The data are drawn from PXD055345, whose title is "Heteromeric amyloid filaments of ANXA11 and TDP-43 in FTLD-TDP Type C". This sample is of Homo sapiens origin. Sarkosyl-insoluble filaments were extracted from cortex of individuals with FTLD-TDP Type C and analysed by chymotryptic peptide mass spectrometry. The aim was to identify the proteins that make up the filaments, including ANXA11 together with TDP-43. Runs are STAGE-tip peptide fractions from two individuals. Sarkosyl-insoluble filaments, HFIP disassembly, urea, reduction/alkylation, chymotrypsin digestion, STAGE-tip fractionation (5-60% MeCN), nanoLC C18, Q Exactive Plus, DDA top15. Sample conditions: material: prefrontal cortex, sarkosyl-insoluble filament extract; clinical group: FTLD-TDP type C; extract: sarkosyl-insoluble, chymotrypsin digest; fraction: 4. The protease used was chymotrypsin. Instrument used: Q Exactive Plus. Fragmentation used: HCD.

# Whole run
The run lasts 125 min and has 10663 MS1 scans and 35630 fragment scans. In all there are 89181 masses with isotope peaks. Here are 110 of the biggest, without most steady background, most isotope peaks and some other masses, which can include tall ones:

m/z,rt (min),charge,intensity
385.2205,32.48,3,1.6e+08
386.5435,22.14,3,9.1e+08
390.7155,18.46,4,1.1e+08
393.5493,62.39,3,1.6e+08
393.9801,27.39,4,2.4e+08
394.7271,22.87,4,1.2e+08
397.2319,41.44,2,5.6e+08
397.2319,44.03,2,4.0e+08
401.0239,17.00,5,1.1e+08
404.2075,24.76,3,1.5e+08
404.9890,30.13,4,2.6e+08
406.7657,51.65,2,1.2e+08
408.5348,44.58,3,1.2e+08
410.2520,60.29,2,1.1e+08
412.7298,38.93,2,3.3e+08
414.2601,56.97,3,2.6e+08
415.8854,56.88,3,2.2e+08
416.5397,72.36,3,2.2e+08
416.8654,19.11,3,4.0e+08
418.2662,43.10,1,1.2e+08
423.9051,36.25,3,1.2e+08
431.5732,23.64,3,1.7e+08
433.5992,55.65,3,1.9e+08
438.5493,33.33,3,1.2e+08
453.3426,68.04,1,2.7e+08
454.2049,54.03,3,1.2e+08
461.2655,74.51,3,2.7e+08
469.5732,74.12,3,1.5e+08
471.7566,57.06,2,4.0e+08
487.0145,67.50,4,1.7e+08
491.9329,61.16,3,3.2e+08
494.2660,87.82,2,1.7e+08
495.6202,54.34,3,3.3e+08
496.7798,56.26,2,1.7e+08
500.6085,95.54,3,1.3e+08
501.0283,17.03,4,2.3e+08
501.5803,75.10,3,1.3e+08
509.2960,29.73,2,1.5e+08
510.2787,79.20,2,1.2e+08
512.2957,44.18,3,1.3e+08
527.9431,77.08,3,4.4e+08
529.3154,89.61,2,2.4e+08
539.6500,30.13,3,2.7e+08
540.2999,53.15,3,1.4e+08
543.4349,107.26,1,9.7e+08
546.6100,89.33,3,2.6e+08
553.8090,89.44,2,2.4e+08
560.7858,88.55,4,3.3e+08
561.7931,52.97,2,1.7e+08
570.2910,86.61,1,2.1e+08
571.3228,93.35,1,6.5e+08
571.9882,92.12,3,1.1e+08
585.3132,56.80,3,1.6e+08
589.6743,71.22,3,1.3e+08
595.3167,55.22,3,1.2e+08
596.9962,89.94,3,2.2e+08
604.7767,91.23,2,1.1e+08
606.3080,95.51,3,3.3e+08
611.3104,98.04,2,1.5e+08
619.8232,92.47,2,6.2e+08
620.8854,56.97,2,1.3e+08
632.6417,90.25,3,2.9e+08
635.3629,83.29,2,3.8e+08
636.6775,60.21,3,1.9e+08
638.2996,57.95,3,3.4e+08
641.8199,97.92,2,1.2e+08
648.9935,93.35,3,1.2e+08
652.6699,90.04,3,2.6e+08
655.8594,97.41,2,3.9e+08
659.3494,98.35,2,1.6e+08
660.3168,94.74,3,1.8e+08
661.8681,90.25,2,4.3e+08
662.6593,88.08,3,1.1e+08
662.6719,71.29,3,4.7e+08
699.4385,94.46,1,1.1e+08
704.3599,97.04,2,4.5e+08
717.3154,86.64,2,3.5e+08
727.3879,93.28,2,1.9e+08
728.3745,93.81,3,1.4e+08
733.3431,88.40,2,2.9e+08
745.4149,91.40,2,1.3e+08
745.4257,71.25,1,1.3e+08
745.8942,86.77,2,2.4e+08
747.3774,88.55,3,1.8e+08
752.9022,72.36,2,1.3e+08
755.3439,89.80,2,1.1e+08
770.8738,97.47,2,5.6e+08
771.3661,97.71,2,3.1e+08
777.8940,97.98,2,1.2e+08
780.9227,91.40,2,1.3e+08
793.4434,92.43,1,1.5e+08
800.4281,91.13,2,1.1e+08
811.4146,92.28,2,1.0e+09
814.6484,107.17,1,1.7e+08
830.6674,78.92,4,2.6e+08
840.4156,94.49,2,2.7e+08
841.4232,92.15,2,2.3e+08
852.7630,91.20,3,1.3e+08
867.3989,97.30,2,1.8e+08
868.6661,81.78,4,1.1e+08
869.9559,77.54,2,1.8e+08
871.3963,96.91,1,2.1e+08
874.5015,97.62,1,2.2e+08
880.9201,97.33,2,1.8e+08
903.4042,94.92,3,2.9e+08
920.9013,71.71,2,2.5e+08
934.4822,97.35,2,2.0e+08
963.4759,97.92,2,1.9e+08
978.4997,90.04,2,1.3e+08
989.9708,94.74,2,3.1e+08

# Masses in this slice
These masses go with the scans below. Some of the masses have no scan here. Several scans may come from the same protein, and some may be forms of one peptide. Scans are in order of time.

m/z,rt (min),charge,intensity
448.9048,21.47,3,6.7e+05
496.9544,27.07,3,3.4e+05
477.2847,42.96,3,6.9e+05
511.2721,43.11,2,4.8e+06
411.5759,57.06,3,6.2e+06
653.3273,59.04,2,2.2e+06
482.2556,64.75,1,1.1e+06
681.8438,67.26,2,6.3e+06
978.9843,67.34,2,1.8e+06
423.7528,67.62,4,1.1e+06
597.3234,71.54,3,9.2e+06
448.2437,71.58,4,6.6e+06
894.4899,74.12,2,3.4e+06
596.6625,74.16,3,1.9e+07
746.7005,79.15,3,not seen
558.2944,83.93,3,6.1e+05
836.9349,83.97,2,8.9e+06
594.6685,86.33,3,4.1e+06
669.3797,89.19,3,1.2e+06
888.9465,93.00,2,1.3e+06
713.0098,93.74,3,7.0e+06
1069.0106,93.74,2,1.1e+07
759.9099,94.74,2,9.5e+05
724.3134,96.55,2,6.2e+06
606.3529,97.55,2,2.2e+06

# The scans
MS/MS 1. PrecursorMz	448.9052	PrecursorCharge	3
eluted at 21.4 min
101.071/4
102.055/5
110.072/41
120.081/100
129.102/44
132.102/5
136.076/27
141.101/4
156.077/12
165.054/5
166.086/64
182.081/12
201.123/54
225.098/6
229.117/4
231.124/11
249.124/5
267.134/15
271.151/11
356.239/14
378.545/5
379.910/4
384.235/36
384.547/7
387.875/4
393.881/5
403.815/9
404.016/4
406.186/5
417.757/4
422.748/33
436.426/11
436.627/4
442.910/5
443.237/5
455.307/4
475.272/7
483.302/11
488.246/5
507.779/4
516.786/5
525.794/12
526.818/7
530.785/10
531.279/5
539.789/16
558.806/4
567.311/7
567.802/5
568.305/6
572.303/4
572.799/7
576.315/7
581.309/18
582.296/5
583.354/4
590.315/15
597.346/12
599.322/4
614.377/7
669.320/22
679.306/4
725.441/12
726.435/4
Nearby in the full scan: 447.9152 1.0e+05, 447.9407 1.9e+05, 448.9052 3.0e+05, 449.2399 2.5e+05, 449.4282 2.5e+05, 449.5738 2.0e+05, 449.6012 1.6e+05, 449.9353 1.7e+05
Top hit: RNLVNKHSETF - 99%
Ion assignments: immonium E at 102.055 | immonium H at 110.072 | immonium F at 120.081 | y1 at 166.086 | internal HS at 225.098 | y2-H2O at 249.124 | y2 at 267.134 | b2 at 271.151 | a3 at 356.239 | b3 at 384.235 | b7-H2O^2 at 422.748 | a4 at 455.307 | b8^2 at 475.272 | b4 at 483.302 | b9-H2O^2 at 530.785 | b9-NH3^2 at 531.279 | b9^2 at 539.789 | b10-H2O^2 at 581.309 | b10^2 at 590.315 | b5 at 597.346 | b6 at 725.441

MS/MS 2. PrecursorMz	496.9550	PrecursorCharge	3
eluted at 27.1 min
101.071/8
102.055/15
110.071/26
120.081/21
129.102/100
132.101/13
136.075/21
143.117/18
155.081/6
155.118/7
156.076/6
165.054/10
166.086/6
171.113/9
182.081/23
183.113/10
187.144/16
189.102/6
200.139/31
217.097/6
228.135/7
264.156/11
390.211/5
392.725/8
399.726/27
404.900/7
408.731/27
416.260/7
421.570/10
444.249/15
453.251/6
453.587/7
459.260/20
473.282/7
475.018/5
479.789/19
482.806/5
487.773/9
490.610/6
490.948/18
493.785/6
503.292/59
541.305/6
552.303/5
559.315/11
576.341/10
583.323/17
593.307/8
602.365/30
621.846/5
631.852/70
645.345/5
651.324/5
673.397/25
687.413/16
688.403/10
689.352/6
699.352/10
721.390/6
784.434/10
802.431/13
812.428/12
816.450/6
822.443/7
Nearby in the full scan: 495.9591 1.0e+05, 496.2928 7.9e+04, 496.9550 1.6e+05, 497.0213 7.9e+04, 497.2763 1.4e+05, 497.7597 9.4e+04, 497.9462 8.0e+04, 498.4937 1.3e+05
Top hit: TLRTSKEAVSQRL - 99%
Ion assignments: immonium Q at 101.071 | immonium E at 102.055 | y1 at 132.101 | a2 at 187.144 | b4-NH3^2 at 228.135 | b7-H2O^2 at 399.726 | b7^2 at 408.731 | y3 at 416.260 | b8^2 at 444.249 | internal RTSK at 473.282 | parent-H2O^3 at 490.948 | b9^2 at 493.785 | y4 at 503.292 | b5-H2O at 541.305 | b5 at 559.315 | y5 at 602.365 | y6 at 673.397 | b6 at 687.413 | y7-H2O at 784.434 | b7 at 816.450

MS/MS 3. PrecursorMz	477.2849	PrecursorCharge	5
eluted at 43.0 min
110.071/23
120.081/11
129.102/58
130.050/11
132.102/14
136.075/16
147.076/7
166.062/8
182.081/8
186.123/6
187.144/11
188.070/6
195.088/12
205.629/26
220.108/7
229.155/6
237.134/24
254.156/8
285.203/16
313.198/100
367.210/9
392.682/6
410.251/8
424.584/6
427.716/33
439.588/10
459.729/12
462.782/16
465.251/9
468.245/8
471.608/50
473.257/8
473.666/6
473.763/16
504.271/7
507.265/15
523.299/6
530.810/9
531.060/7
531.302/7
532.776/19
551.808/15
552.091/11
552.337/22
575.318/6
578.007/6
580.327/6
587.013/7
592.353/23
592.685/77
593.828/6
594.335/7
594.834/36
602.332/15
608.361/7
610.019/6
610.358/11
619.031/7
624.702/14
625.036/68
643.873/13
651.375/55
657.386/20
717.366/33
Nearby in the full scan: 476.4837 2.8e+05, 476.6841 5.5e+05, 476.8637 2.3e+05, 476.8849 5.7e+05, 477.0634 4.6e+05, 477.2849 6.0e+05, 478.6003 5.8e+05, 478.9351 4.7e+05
Top hit: unknown

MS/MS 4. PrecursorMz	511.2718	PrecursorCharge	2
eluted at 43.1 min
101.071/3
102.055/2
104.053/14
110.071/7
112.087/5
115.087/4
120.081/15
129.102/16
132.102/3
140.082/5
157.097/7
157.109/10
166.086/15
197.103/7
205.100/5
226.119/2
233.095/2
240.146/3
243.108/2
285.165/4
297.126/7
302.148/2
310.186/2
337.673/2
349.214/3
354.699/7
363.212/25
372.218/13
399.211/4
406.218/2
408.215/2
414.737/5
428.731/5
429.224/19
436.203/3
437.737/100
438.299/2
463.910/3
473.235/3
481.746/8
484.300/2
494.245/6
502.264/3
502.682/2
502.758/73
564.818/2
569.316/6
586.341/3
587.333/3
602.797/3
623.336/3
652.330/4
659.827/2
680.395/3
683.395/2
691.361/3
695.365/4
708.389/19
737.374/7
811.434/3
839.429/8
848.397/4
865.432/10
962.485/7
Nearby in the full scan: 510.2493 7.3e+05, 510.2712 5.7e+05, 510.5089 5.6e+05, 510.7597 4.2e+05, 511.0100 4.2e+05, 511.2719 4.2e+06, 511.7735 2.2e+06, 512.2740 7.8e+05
Top hit: RQNLGRMF - 99%
Ion assignments: immonium Q at 101.071 | immonium M at 104.053 | immonium R-NH3 at 112.087 | immonium F at 120.081 | y1 at 166.086 | internal QN at 243.108 | b2 at 285.165 | y2 at 297.126 | b6-NH3^2 at 354.699 | b6^2 at 363.212 | b3 at 399.211 | b7^2 at 428.731 | y3-NH3 at 436.203 | parent-H2O^2 at 502.264 | parent-NH3^2 at 502.758 | b5 at 569.316 | y5 at 623.336 | b6-NH3 at 708.389 | y6 at 737.374 | b7-NH3 at 839.429 | y7-NH3 at 848.397 | y7 at 865.432

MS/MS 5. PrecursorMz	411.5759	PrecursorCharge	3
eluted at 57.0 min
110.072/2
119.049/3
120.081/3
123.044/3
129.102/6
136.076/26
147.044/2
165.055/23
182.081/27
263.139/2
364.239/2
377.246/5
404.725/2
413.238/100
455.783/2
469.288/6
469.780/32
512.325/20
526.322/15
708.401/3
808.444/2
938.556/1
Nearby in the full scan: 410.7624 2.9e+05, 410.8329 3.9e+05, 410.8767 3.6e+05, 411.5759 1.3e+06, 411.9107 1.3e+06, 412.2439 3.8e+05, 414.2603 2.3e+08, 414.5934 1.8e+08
Top hit: VRQRAVDLLY - 80%; or KPWKRELLY - 5%
More than one sequence is compatible with the scan.
Ion assignments, assuming the first: b2-NH3^2 at 120.081 | immonium Y at 136.076 | y1 at 182.081 | b7-NH3^2 at 404.725 | b7^2 at 413.238 | b8^2 at 469.780 | b9^2 at 526.322 | b7-NH3 at 808.444 | b8 at 938.556

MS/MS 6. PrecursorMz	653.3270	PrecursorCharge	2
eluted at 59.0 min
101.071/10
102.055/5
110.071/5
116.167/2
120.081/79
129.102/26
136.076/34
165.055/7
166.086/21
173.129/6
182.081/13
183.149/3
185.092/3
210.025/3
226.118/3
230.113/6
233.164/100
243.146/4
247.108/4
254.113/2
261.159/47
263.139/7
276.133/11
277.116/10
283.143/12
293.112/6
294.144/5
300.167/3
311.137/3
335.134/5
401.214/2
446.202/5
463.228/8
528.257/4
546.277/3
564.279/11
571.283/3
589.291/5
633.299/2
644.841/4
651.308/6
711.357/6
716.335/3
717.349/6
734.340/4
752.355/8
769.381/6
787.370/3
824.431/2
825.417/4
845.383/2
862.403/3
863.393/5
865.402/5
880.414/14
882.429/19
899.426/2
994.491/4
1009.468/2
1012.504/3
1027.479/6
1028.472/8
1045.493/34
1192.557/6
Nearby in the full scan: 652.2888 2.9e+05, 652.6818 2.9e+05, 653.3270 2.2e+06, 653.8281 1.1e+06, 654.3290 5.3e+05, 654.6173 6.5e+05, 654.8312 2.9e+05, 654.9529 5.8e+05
Top hit: IFYGNKTSTQF - 99%
Ion assignments: immonium Q at 101.071 | immonium F at 120.081 | immonium Y at 136.076 | y1 at 166.086 | internal TQ at 230.113 | a2 at 233.164 | b2-H2O at 243.146 | b2 at 261.159 | y2-H2O at 276.133 | y2-NH3 at 277.116 | internal FY-CO at 283.143 | y2 at 294.144 | internal GNK at 300.167 | internal FY at 311.137 | internal YGN at 335.134 | internal GNKT at 401.214 | b4-H2O at 463.228 | y6 at 711.357 | b7 at 824.431 | y7 at 825.417 | y8-NH3 at 865.402 | y8 at 882.429 | b9-H2O at 994.491 | b9 at 1012.504 | y9-H2O at 1027.479 | y9-NH3 at 1028.472 | y9 at 1045.493 | y10 at 1192.557

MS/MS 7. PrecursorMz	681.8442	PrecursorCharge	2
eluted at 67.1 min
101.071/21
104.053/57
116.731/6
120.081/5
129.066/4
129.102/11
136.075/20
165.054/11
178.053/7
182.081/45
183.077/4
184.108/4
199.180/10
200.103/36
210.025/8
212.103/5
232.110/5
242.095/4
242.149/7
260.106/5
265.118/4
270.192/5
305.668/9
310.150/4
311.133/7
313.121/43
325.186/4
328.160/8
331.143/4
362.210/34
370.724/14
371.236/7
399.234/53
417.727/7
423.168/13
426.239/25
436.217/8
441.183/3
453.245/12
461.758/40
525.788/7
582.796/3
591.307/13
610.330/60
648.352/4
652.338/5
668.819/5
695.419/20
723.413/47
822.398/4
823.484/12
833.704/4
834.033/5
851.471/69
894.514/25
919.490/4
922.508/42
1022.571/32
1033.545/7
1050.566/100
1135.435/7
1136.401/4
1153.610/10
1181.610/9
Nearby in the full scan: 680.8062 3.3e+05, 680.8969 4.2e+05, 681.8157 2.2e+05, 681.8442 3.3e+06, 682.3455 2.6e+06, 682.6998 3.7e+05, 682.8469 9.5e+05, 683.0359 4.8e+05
Top hit: RLEPNLQAQMY - 99%
Ion assignments: immonium Q at 101.071 | immonium M at 104.053 | immonium Y at 136.075 | y1 at 182.081 | internal PN-CO at 184.108 | internal QA at 200.103 | internal PN at 212.103 | internal QM-CO at 232.110 | internal LQ at 242.149 | internal QM at 260.106 | b2 at 270.192 | b5^2 at 305.668 | y2 at 313.121 | internal PNL at 325.186 | internal QAQ at 328.160 | internal AQM at 331.143 | b6^2 at 362.210 | a3 at 371.236 | b3 at 399.234 | b7-NH3^2 at 417.727 | y3-H2O at 423.168 | b7^2 at 426.239 | y3 at 441.183 | b8-NH3^2 at 453.245 | b8^2 at 461.758 | b9^2 at 525.788 | b10-NH3^2 at 582.796 | b10^2 at 591.307 | b5 at 610.330 | internal PNLQAQ at 652.338 | a6 at 695.419 | b6 at 723.413 | b7 at 851.471 | a8 at 894.514 | b8 at 922.508 | a9 at 1022.571 | b9-NH3 at 1033.545 | b9 at 1050.566 | a10 at 1153.610 | b10 at 1181.610

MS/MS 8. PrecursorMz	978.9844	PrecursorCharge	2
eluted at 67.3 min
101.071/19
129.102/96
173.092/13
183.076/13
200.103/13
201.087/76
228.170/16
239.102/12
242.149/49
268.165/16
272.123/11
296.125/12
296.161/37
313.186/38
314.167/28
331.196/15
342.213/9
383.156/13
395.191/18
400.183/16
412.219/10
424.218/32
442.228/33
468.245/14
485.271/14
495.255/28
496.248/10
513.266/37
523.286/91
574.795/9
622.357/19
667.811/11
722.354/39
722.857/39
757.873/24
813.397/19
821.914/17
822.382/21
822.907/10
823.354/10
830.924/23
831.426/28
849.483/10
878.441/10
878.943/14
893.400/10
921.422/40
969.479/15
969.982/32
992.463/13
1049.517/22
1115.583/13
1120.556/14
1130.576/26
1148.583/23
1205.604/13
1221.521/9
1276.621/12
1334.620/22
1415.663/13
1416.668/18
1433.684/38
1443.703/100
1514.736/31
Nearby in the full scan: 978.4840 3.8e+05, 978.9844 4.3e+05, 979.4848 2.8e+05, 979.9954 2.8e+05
Top hit: EALQAPAC[Carbamidomethyl]HENLVKVGGY via the M+1 peak - 99%
Ion assignments: immonium Q at 101.071 | a2 at 173.092 | b2-H2O at 183.076 | internal QA at 200.103 | b2 at 201.087 | internal VK at 228.170 | y2 at 239.102 | internal LQ at 242.149 | y3 at 296.125 | b3-H2O at 296.161 | internal ALQ at 313.186 | b3 at 314.167 | internal KVGG at 342.213 | y4 at 395.191 | b4-H2O at 424.218 | b4 at 442.228 | a5 at 485.271 | b5-H2O at 495.255 | b5 at 513.266 | y5 at 523.286 | y6 at 622.357 | b12^2 at 667.811 | y13^2 at 722.354 | y13^2 iso1 at 722.857 | y14^2 at 757.873 | y15-NH3^2 at 813.397 | b15^2 at 830.924 | b15^2 iso1 at 831.426 | y8 at 849.483 | y16^2 at 878.441 | b17-H2O^2 at 878.943 | parent-H2O^2 at 969.479 | parent-NH3^2 at 969.982 | y10 at 1115.583 | b11 at 1221.521 | b12 at 1334.620 | b13-H2O at 1415.663 | b13-NH3 at 1416.668 | b13 at 1433.684 | y13 at 1443.703 | y14 at 1514.736

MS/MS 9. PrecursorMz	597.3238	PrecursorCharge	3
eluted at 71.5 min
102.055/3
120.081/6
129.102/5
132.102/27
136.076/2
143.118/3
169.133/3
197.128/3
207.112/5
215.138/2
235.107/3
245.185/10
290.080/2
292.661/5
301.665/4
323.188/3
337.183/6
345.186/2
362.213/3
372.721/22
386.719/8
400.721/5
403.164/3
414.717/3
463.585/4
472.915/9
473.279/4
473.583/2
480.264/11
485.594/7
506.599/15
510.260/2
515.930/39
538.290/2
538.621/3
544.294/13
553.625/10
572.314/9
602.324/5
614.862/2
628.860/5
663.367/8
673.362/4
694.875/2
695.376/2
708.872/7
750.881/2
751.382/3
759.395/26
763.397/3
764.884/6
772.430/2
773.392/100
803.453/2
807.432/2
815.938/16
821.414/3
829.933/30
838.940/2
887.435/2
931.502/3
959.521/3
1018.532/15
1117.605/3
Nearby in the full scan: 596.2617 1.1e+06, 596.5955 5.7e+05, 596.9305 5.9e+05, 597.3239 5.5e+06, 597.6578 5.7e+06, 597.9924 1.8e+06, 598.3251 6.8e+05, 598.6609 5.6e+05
Top hit: RTSKEAVSQRLC[Carbamidomethyl]ELL - 99%
Ion assignments: immonium E at 102.055 | y1 at 132.102 | y2 at 245.185 | internal C[Carbamidomethyl]E at 290.080 | b5-H2O^2 at 292.661 | b5^2 at 301.665 | b6^2 at 337.183 | b3 at 345.186 | b7^2 at 386.719 | internal LC[Carbamidomethyl]E at 403.164 | b4 at 473.279 | b10^2 at 572.314 | b5 at 602.324 | b11^2 at 628.860 | b6 at 673.362 | b12^2 at 708.872 | b13-NH3^2 at 764.884 | b7 at 772.430 | b13^2 at 773.392 | b14-NH3^2 at 821.414 | b14^2 at 829.933 | y7 at 931.502 | y8 at 1018.532 | y9 at 1117.605

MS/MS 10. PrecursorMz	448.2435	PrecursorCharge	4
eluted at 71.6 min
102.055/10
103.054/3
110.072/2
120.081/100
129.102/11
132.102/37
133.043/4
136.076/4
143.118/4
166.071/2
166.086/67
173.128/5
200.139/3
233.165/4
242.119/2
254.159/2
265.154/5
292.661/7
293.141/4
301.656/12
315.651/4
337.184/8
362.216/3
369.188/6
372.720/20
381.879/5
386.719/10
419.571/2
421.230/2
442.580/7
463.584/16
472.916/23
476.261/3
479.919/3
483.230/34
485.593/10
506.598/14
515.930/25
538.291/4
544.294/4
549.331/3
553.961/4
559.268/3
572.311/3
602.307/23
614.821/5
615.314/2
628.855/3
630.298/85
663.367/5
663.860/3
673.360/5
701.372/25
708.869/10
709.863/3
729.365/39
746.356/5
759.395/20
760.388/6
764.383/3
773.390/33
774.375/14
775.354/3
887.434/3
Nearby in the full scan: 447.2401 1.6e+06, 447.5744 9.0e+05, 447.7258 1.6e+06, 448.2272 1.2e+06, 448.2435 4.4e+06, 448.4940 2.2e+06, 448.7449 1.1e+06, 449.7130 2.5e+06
Same neutral mass as scan 9, at another charge and at about the same time. Recurring here: scan 9's b6, b6^2, b7^2, b10^2, b11^2, b12^2, b13^2 and y1.
Top hit: RTSKEAVSQRLC[Carbamidomethyl]ELL - 99%
Ion assignments: immonium E at 102.055 | y1 at 132.102 | immonium C(cam) at 133.043 | b5-H2O^2 at 292.661 | b6^2 at 337.184 | b10^3 at 381.879 | b7^2 at 386.719 | b11^3 at 419.571 | b8-H2O^2 at 421.230 | b12^3 at 472.916 | b13^3 at 515.930 | internal RLC[Carbamidomethyl]E at 559.268 | b10^2 at 572.311 | b11^2 at 628.855 | b6 at 673.360 | b12^2 at 708.869 | b13-H2O^2 at 764.383 | b13^2 at 773.390
Apparently also in the isolation window: RPDNFVF [z=2] - y1 at 166.086 | b2 at 254.159 | y2 at 265.154 | b3 at 369.188 | b4 at 483.230 | b5 at 630.298 | b6 at 729.365

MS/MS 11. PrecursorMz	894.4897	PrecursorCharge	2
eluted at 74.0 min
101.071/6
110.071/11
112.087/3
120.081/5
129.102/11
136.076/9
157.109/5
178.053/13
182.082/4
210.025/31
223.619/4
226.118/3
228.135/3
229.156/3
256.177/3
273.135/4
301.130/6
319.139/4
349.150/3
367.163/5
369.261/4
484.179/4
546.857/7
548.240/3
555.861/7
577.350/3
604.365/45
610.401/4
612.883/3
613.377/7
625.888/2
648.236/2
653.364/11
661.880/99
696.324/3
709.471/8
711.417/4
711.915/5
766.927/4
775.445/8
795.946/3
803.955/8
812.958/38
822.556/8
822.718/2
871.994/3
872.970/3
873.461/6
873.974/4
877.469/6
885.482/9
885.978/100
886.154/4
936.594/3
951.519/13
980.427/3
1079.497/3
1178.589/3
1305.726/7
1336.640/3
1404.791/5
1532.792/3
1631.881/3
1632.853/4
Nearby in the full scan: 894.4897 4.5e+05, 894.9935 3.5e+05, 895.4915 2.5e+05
Top hit: RVIQIVINRDDVQGY - 99%
Ion assignments: immonium Q at 101.071 | immonium R-NH3 at 112.087 | immonium Y at 136.076 | y1 at 182.082 | internal IN at 228.135 | b2 at 256.177 | y3-H2O at 349.150 | y3 at 367.163 | b3 at 369.261 | b9^2 at 546.857 | b10^2 at 604.365 | b5 at 610.401 | b11-NH3^2 at 653.364 | b11^2 at 661.880 | b6 at 709.471 | b12^2 at 711.417 | b12^2 iso1 at 711.915 | b13-NH3^2 at 766.927 | b13^2 at 775.445 | b14^2 at 803.955 | b7 at 822.556 | parent-H2O^2 at 885.482 | parent-NH3^2 at 885.978 | b8 at 936.594 | y9 at 1079.497 | y10 at 1178.589 | b11-NH3 at 1305.726 | b12-NH3 at 1404.791 | y13 at 1532.792 | y14 at 1631.881

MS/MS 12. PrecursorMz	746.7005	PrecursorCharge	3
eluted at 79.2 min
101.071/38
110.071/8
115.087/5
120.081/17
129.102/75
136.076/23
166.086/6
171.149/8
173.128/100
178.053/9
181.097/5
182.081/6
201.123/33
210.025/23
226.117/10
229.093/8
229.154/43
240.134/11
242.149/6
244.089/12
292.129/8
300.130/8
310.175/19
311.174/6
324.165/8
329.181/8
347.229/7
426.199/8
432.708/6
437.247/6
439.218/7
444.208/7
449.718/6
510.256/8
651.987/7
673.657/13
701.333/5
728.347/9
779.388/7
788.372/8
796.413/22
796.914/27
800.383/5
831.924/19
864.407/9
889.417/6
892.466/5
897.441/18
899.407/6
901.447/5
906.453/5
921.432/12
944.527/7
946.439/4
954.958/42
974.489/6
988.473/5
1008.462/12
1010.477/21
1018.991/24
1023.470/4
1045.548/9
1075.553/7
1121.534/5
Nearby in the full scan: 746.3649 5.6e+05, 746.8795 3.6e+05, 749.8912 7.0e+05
Top hit: SLQDMASRVQLSGPQEAEKY via the M+1 peak - 99%
Ion assignments: immonium Q at 101.071 | immonium Y at 136.076 | a2 at 173.128 | y1 at 182.081 | b2 at 201.123 | internal PQ at 226.117 | internal LQ at 242.149 | y2 at 310.175 | b3-H2O at 311.174 | b3 at 329.181 | b4-H2O at 426.199 | y7^2 at 432.708 | y3 at 439.218 | b4 at 444.208 | y4 at 510.256 | y14^2 at 796.413 | y14^2 iso1 at 796.914 | y15^2 at 831.924 | y7 at 864.407 | b8 at 889.417 | y16^2 at 897.441 | y8 at 921.432 | y17-NH3^2 at 946.439 | y17^2 at 954.958 | y9 at 1008.462 | y18-NH3^2 at 1010.477 | y18^2 at 1018.991

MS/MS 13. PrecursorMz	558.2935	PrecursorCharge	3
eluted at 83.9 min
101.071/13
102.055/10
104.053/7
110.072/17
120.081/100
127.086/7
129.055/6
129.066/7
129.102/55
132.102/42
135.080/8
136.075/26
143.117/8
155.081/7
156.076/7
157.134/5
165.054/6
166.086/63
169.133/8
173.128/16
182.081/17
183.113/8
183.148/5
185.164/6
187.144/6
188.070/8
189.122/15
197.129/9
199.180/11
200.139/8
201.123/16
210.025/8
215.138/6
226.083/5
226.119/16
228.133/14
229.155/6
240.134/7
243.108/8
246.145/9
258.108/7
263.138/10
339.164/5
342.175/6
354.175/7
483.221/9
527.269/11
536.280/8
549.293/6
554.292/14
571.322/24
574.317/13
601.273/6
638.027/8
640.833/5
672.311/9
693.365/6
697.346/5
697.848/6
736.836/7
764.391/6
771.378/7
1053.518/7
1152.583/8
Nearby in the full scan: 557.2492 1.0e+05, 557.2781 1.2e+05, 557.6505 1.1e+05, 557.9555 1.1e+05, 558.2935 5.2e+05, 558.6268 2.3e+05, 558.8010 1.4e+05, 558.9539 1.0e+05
Top hit: KQLSNPQQEVQNIF - 90%
Ion assignments: immonium Q at 101.071 | immonium E at 102.055 | b2-H2O^2 at 120.081 | y1 at 166.086 | b2-NH3 at 240.134 | internal VQN at 342.175 | internal PQQ at 354.175 | internal PQQE at 483.221 | b9^2 at 527.269 | b5-NH3 at 554.292 | b5 at 571.322 | b11^2 at 640.833 | b12^2 at 697.848 | b9 at 1053.518 | b10 at 1152.583

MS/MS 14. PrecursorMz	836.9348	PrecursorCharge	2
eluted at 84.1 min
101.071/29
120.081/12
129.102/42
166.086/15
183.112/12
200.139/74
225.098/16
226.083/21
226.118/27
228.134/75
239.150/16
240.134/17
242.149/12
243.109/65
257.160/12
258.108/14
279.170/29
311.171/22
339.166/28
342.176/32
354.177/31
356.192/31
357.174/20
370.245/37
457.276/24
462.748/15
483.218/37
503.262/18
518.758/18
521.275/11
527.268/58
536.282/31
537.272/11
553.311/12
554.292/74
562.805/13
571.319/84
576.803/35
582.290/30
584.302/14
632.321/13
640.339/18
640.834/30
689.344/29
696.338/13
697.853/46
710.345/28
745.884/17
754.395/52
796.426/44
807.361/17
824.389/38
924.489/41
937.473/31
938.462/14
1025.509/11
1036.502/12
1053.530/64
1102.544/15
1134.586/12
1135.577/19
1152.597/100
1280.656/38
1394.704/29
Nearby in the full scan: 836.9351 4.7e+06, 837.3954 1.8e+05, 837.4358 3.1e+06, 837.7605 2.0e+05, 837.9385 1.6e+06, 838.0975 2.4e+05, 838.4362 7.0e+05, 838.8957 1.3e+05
The same neutral mass as scan 13, in a different charge state and at about the same time. The peaks in common include scan 13's b5, b9, b9^2, b10, b11^2, b12^2 and y1.
Top hit: KQLSNPQQEVQNIF - 99%
Ion assignments: immonium Q at 101.071 | immonium F at 120.081 | y1 at 166.086 | internal VQ-CO at 200.139 | internal PQ at 226.118 | internal VQ at 228.134 | b2-H2O at 239.150 | b2-NH3 at 240.134 | internal QL at 242.149 | internal QN at 243.109 | b2 at 257.160 | internal QE at 258.108 | y2 at 279.170 | internal QEV-H2O at 339.166 | internal VQN at 342.176 | internal PQQ at 354.177 | internal QNI at 356.192 | internal QEV at 357.174 | b3 at 370.245 | b4 at 457.276 | b8^2 at 462.748 | internal PQQE at 483.218 | y4-H2O at 503.262 | b9-NH3^2 at 518.758 | y4 at 521.275 | b9^2 at 527.268 | b5-H2O at 553.311 | b5-NH3 at 554.292 | b5 at 571.319 | b10^2 at 576.803 | internal PQQEV at 582.290 | b11-NH3^2 at 632.321 | b11^2 at 640.834 | b12-NH3^2 at 689.344 | b12^2 at 697.853 | internal PQQEVQ at 710.345 | b13-NH3^2 at 745.884 | b13^2 at 754.395 | b7 at 796.426 | b8 at 924.489 | b9-NH3 at 1036.502 | b9 at 1053.530 | y9 at 1102.544 | b10-H2O at 1134.586 | b10-NH3 at 1135.577 | b10 at 1152.597 | b11 at 1280.656 | b12 at 1394.704

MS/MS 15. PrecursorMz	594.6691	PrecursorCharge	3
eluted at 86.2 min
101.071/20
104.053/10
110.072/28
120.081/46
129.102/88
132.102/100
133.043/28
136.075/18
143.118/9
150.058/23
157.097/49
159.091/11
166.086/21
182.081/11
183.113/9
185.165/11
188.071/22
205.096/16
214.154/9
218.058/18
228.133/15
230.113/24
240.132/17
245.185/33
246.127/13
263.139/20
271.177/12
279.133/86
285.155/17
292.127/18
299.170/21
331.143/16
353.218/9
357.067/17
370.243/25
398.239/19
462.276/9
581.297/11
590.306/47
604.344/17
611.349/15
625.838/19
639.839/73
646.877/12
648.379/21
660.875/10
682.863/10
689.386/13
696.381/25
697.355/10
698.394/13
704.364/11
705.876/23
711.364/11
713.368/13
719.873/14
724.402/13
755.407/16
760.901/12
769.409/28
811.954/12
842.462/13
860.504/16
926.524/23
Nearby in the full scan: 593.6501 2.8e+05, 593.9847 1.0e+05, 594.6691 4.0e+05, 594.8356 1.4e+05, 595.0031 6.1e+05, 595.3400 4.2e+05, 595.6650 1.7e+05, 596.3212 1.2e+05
Top hit: VGAGIIHTKTTQIGC[Carbamidomethyl]LL - 99%
Ion assignments: immonium Q at 101.071 | immonium H at 110.072 | a2 at 129.102 | y1 at 132.102 | immonium C(cam) at 133.043 | b2 at 157.097 | b3 at 228.133 | y2 at 245.185 | b4 at 285.155 | internal QIG at 299.170 | internal IGC[Carbamidomethyl] at 331.143 | a5 at 370.243 | b5 at 398.239 | b12^2 at 604.344 | b7 at 648.379 | b15-NH3^2 at 760.901 | b15^2 at 769.409 | b9-NH3 at 860.504

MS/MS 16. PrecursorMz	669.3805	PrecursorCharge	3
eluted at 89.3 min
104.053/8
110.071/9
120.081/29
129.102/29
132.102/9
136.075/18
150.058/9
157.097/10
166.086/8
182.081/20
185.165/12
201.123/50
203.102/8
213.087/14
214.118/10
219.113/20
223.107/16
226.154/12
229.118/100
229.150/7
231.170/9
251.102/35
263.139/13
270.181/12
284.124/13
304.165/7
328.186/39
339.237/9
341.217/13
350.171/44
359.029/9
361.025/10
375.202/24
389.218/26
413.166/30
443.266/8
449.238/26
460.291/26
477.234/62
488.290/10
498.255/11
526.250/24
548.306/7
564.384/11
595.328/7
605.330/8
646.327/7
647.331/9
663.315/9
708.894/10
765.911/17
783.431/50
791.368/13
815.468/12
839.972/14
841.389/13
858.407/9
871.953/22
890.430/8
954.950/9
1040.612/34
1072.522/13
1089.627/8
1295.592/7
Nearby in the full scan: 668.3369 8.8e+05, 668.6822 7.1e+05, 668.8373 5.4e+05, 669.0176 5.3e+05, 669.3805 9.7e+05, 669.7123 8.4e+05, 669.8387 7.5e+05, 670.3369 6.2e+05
Top hit: VEVLPADEIPKPIKPPTY - 90%
Ion assignments: immonium Y at 136.075 | y1 at 182.081 | a2 at 201.123 | b2 at 229.118 | internal PAD at 284.124 | b3 at 328.186 | internal IPK at 339.237 | internal PADE at 413.166 | y4 at 477.234 | internal PADEI at 526.250 | internal PKPIK at 564.384 | y5 at 605.330 | y14^2 at 783.431 | y7 at 815.468 | y15^2 at 839.972 | y9 at 1040.612
Apparently also in the isolation window: SYVVVGAGSAGC[Carbamidomethyl]VL [z=2] - y1 at 132.102 | y2 at 231.170 | b2 at 251.102 | b3 at 350.171 | b4 at 449.238 | b5 at 548.306 | y7 at 663.315 | y9 at 791.368

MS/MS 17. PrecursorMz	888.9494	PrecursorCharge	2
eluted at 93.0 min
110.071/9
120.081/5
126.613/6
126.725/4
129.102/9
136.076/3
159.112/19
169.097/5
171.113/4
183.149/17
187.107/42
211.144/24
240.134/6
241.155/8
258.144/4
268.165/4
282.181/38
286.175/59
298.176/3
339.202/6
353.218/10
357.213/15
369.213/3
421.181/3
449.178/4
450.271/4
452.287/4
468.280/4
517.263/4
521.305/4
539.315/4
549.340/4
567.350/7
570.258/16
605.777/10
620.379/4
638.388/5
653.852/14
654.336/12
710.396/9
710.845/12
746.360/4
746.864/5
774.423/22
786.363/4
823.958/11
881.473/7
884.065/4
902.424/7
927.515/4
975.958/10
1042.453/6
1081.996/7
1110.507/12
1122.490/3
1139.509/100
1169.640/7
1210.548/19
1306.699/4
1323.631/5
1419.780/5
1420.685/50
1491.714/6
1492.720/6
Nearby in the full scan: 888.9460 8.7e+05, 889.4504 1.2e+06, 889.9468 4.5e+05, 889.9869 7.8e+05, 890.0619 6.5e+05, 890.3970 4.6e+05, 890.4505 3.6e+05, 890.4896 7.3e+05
Top hit: SVVAPLAPGSEDNFARF - 99%
Ion assignments: immonium F at 120.081 | a2 at 159.112 | b2-H2O at 169.097 | internal VA at 171.113 | internal PL-CO at 183.149 | b2 at 187.107 | internal PL at 211.144 | b3-H2O at 268.165 | internal APL at 282.181 | b3 at 286.175 | b4-H2O at 339.202 | internal APLA at 353.218 | b4 at 357.213 | b6-H2O at 549.340 | b6 at 567.350 | y10^2 at 570.258 | y11^2 at 605.777 | b7-H2O at 620.379 | b7 at 638.388 | y5 at 654.336 | y13^2 at 710.845 | y14^2 at 746.360 | y14^2 iso1 at 746.864 | y9 at 1042.453 | y10-NH3 at 1122.490 | y10 at 1139.509 | y11 at 1210.548 | y12 at 1323.631 | y13 at 1420.685 | y14 at 1491.714 | y14 iso1 at 1492.720

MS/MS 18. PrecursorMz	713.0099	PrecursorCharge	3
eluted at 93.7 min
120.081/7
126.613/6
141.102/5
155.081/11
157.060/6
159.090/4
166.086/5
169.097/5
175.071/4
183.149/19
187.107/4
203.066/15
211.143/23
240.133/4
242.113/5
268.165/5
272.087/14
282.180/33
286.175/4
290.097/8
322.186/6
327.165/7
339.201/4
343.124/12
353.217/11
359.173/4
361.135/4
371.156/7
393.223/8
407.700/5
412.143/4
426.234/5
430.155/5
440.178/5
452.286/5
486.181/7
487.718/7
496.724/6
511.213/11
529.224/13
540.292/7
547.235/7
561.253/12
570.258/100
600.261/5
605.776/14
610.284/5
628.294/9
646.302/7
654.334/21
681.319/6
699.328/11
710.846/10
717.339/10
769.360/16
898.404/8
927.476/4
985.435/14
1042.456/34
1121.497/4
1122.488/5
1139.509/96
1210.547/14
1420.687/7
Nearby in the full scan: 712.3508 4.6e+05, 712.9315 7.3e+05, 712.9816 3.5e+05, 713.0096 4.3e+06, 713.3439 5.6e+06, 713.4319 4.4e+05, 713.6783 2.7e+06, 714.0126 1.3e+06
Compared with scan 17, the neutral mass is about 360.12 Da heavier. Shared peaks include that scan's y5, y9, y10, y10^2, y11, y11^2, y13 and y13^2. Moved by the same mass: scan 17's b2 to 547.235 (b6 here), b3 to 646.302 (b7 here), b4 to 717.339 (b8 here), b6 to 927.476 (b10 here).
Top hit: SDSASVVAPLAPGSEDNFARF - 99%
Ion assignments: immonium F at 120.081 | internal AP-CO at 141.102 | internal PG at 155.081 | y1 at 166.086 | internal AP at 169.097 | a2 at 175.071 | internal PL-CO at 183.149 | internal SV at 187.107 | b2 at 203.066 | internal PL at 211.143 | internal PGS at 242.113 | internal VAP at 268.165 | b3-H2O at 272.087 | internal APL at 282.180 | internal SVV at 286.175 | b3 at 290.097 | y2 at 322.186 | internal LAPG at 339.201 | b4-H2O at 343.124 | internal APLA at 353.217 | b4 at 361.135 | internal PGSE at 371.156 | y3 at 393.223 | b5-H2O at 430.155 | internal PGSED at 486.181 | b6-H2O at 529.224 | y4 at 540.292 | b6 at 547.235 | y10-H2O^2 at 561.253 | y10^2 at 570.258 | y11^2 at 605.776 | b7-H2O at 628.294 | b7 at 646.302 | y5 at 654.334 | b8-H2O at 699.328 | y13^2 at 710.846 | b8 at 717.339 | y6 at 769.360 | y7 at 898.404 | b10 at 927.476 | y8 at 985.435 | y9 at 1042.456 | y10-H2O at 1121.497 | y10-NH3 at 1122.488 | y10 at 1139.509 | y11 at 1210.547 | y13 at 1420.687

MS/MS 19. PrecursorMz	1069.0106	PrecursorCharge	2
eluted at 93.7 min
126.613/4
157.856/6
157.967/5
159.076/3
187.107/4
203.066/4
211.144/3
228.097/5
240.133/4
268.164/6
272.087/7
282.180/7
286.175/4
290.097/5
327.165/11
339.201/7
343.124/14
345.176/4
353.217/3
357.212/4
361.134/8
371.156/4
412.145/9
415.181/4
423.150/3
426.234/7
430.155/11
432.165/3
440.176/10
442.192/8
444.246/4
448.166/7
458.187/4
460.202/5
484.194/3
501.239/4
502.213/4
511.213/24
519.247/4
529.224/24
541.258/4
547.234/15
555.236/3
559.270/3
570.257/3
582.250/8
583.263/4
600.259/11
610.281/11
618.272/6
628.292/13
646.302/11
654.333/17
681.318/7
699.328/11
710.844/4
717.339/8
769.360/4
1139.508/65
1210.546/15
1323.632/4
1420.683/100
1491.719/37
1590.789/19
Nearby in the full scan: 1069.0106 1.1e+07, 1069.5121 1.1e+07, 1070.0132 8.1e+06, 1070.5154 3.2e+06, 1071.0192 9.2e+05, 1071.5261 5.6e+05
The same neutral mass as scan 18, in a different charge state and at about the same time. Shared peaks include that scan's b8, y5, y6, y10, y10^2, y11, y13 and y13^2.
Top hit: SDSASVVAPLAPGSEDNFARF - 99%
Ion assignments: internal SA at 159.076 | internal SV at 187.107 | b2 at 203.066 | internal PL at 211.144 | internal VAP at 268.164 | b3-H2O at 272.087 | internal APL at 282.180 | internal SVV at 286.175 | b3 at 290.097 | internal LAPG at 339.201 | b4-H2O at 343.124 | internal SASV at 345.176 | internal APLA at 353.217 | internal ASVV at 357.212 | b4 at 361.134 | internal PGSE at 371.156 | b5-H2O at 430.155 | b5 at 448.166 | b6-H2O at 529.224 | b6 at 547.234 | y10^2 at 570.257 | b7-H2O at 628.292 | b7 at 646.302 | y5 at 654.333 | b8-H2O at 699.328 | y13^2 at 710.844 | b8 at 717.339 | y6 at 769.360 | y10 at 1139.508 | y11 at 1210.546 | y12 at 1323.632 | y13 at 1420.683 | y14 at 1491.719 | y15 at 1590.789

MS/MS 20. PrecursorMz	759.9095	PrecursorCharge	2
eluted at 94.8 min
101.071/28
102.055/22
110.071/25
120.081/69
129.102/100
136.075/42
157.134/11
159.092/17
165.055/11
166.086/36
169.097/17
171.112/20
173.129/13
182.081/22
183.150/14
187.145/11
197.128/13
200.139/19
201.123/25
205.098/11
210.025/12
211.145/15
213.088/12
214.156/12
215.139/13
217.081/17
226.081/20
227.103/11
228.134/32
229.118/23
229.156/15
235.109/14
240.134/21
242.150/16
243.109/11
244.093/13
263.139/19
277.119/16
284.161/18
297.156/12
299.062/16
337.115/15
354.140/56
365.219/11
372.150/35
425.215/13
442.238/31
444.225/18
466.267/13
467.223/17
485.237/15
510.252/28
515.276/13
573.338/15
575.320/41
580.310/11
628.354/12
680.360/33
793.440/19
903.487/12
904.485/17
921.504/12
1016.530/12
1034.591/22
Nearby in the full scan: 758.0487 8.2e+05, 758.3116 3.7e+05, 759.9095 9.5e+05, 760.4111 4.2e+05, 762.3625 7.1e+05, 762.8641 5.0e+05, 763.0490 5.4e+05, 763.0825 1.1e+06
Top hit: ENQLLQIGLKSEF - 99%
Ion assignments: immonium Q at 101.071 | a1 at 102.055 | immonium F at 120.081 | y1 at 166.086 | b2-H2O at 226.081 | b2 at 244.093 | y2-H2O at 277.119 | b3-H2O at 354.140 | b3 at 372.150 | b4-H2O at 467.223 | b4 at 485.237 | y4 at 510.252 | b5-H2O at 580.310 | y6 at 680.360 | y7 at 793.440 | y8-H2O at 903.487 | y8-NH3 at 904.485 | y8 at 921.504 | y9 at 1034.591

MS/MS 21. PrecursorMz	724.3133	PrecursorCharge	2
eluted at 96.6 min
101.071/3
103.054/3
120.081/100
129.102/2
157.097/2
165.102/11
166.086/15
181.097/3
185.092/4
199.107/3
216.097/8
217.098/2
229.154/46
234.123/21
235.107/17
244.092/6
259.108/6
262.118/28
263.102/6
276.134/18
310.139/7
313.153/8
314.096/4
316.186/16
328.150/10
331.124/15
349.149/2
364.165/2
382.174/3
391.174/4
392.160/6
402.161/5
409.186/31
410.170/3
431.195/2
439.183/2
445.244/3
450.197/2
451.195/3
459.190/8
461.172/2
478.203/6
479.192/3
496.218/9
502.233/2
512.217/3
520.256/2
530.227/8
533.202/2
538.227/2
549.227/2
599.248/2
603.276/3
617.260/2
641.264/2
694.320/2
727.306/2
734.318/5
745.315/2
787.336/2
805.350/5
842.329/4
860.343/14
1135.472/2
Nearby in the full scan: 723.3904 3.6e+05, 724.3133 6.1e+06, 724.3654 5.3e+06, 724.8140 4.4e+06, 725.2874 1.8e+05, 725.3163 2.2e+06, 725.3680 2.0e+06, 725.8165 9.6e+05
Top hit: FQPTEMASQDFF - 99%
Ion assignments: immonium Q at 101.071 | immonium F at 120.081 | y1 at 166.086 | b2-NH3 at 259.108 | b2 at 276.134 | internal PTE-H2O at 310.139 | y2 at 313.153 | internal PTE at 328.150 | internal SQD at 331.124 | internal ASQD at 402.161 | y3-H2O at 410.170 | internal PTEM at 459.190 | internal PTEMA at 530.227 | y4-H2O at 538.227 | b5 at 603.276 | internal PTEMAS at 617.260 | b6 at 734.318 | b7-H2O at 787.336 | b7 at 805.350 | b10 at 1135.472

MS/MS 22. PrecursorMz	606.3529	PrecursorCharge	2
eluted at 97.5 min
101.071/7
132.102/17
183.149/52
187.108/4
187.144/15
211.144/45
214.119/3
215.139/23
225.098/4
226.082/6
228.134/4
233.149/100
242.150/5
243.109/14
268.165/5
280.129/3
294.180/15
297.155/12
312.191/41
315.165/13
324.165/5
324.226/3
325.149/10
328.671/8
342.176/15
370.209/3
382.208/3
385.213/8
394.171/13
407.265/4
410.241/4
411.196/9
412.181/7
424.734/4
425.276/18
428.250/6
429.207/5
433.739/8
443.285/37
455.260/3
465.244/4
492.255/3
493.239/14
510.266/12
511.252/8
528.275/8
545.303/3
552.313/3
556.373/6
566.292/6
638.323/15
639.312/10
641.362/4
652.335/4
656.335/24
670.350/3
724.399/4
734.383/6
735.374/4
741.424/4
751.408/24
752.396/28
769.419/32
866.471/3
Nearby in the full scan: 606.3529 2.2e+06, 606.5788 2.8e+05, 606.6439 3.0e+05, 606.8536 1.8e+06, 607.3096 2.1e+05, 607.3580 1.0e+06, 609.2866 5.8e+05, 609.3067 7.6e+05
Top hit: QNVSVQLPITL - 99%
Ion assignments: a1 at 101.071 | y1 at 132.102 | internal LP-CO at 183.149 | internal VS at 187.108 | internal LP at 211.144 | internal NV at 214.119 | y2-H2O at 215.139 | b2-H2O at 225.098 | b2-NH3 at 226.082 | internal VQ at 228.134 | y2 at 233.149 | internal QL at 242.150 | b2 at 243.109 | internal PIT-H2O at 294.180 | internal SVQ-H2O at 297.155 | internal PIT at 312.191 | internal SVQ at 315.165 | b3-H2O at 324.165 | internal LPI at 324.226 | b3-NH3 at 325.149 | b3 at 342.176 | b4-H2O at 411.196 | b4-NH3 at 412.181 | y4-H2O at 425.276 | internal SVQL at 428.250 | b4 at 429.207 | y4 at 443.285 | b5-H2O at 510.266 | b5-NH3 at 511.252 | b5 at 528.275 | y5 at 556.373 | b6-H2O at 638.323 | b6-NH3 at 639.312 | b6 at 656.335 | a7 at 741.424 | b7-H2O at 751.408 | b7-NH3 at 752.396 | b7 at 769.419 | b8 at 866.471

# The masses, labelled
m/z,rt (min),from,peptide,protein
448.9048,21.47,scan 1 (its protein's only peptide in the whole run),RNLVNKHSETF,COPS3 (rests on one peptide)
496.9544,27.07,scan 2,TLRTSKEAVSQRL,AP2A2
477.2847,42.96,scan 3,unlabelled,-
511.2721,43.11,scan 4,RQNLGRMF,AP2A2
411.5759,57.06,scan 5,VRQRAVDLLY (uncertain),"AP2A2, if the peptide is right"
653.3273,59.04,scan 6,IFYGNKTSTQF,AP2A2
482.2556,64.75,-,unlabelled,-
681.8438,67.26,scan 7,RLEPNLQAQMY,AP2A2
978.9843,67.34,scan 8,EALQAPAC[Carbamidomethyl]HENLVKVGGY via the M+1 peak,AP2A2
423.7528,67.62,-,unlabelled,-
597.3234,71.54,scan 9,RTSKEAVSQRLC[Carbamidomethyl]ELL,AP2A2
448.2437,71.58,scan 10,RTSKEAVSQRLC[Carbamidomethyl]ELL,AP2A2
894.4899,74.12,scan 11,RVIQIVINRDDVQGY,AP2A2
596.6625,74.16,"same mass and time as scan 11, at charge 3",RVIQIVINRDDVQGY,AP2A2
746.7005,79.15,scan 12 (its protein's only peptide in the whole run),SLQDMASRVQLSGPQEAEKY via the M+1 peak,COPS3 (rests on one peptide)
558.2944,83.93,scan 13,KQLSNPQQEVQNIF,AP2A2
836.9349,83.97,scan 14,KQLSNPQQEVQNIF,AP2A2
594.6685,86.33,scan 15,VGAGIIHTKTTQIGC[Carbamidomethyl]LL,AP2A2
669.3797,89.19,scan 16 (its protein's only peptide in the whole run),VEVLPADEIPKPIKPPTY,SORBS3 (rests on one peptide)
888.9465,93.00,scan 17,SVVAPLAPGSEDNFARF,AP2A2
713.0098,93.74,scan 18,SDSASVVAPLAPGSEDNFARF,AP2A2
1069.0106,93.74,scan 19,SDSASVVAPLAPGSEDNFARF,AP2A2
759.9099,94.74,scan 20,ENQLLQIGLKSEF,AP2A2
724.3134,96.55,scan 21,FQPTEMASQDFF,AP2A2
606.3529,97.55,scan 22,QNVSVQLPITL,AP2A2

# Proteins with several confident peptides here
- Scans 1 and 12: 2 peptides of COP9 signalosome complex subunit 3 (COPS3, Q9UNS2). These scans cover residues 276-286 and 318-337 of its 423 residues.
- Scans 2, 4, 6, 7, 8, 9, 10, 11, 13, 14, 15, 17, 18, 19, 20, 21 and 22: 14 peptides of AP-2 complex subunit alpha-2 (AP2A2, O94973). These scans cover residues 463-477, 484-501, 689-709, 719-750, 813-823, 827-838, 842-855, 889-916 and 919-935 of its 939 residues. Scan 5 may belong here too.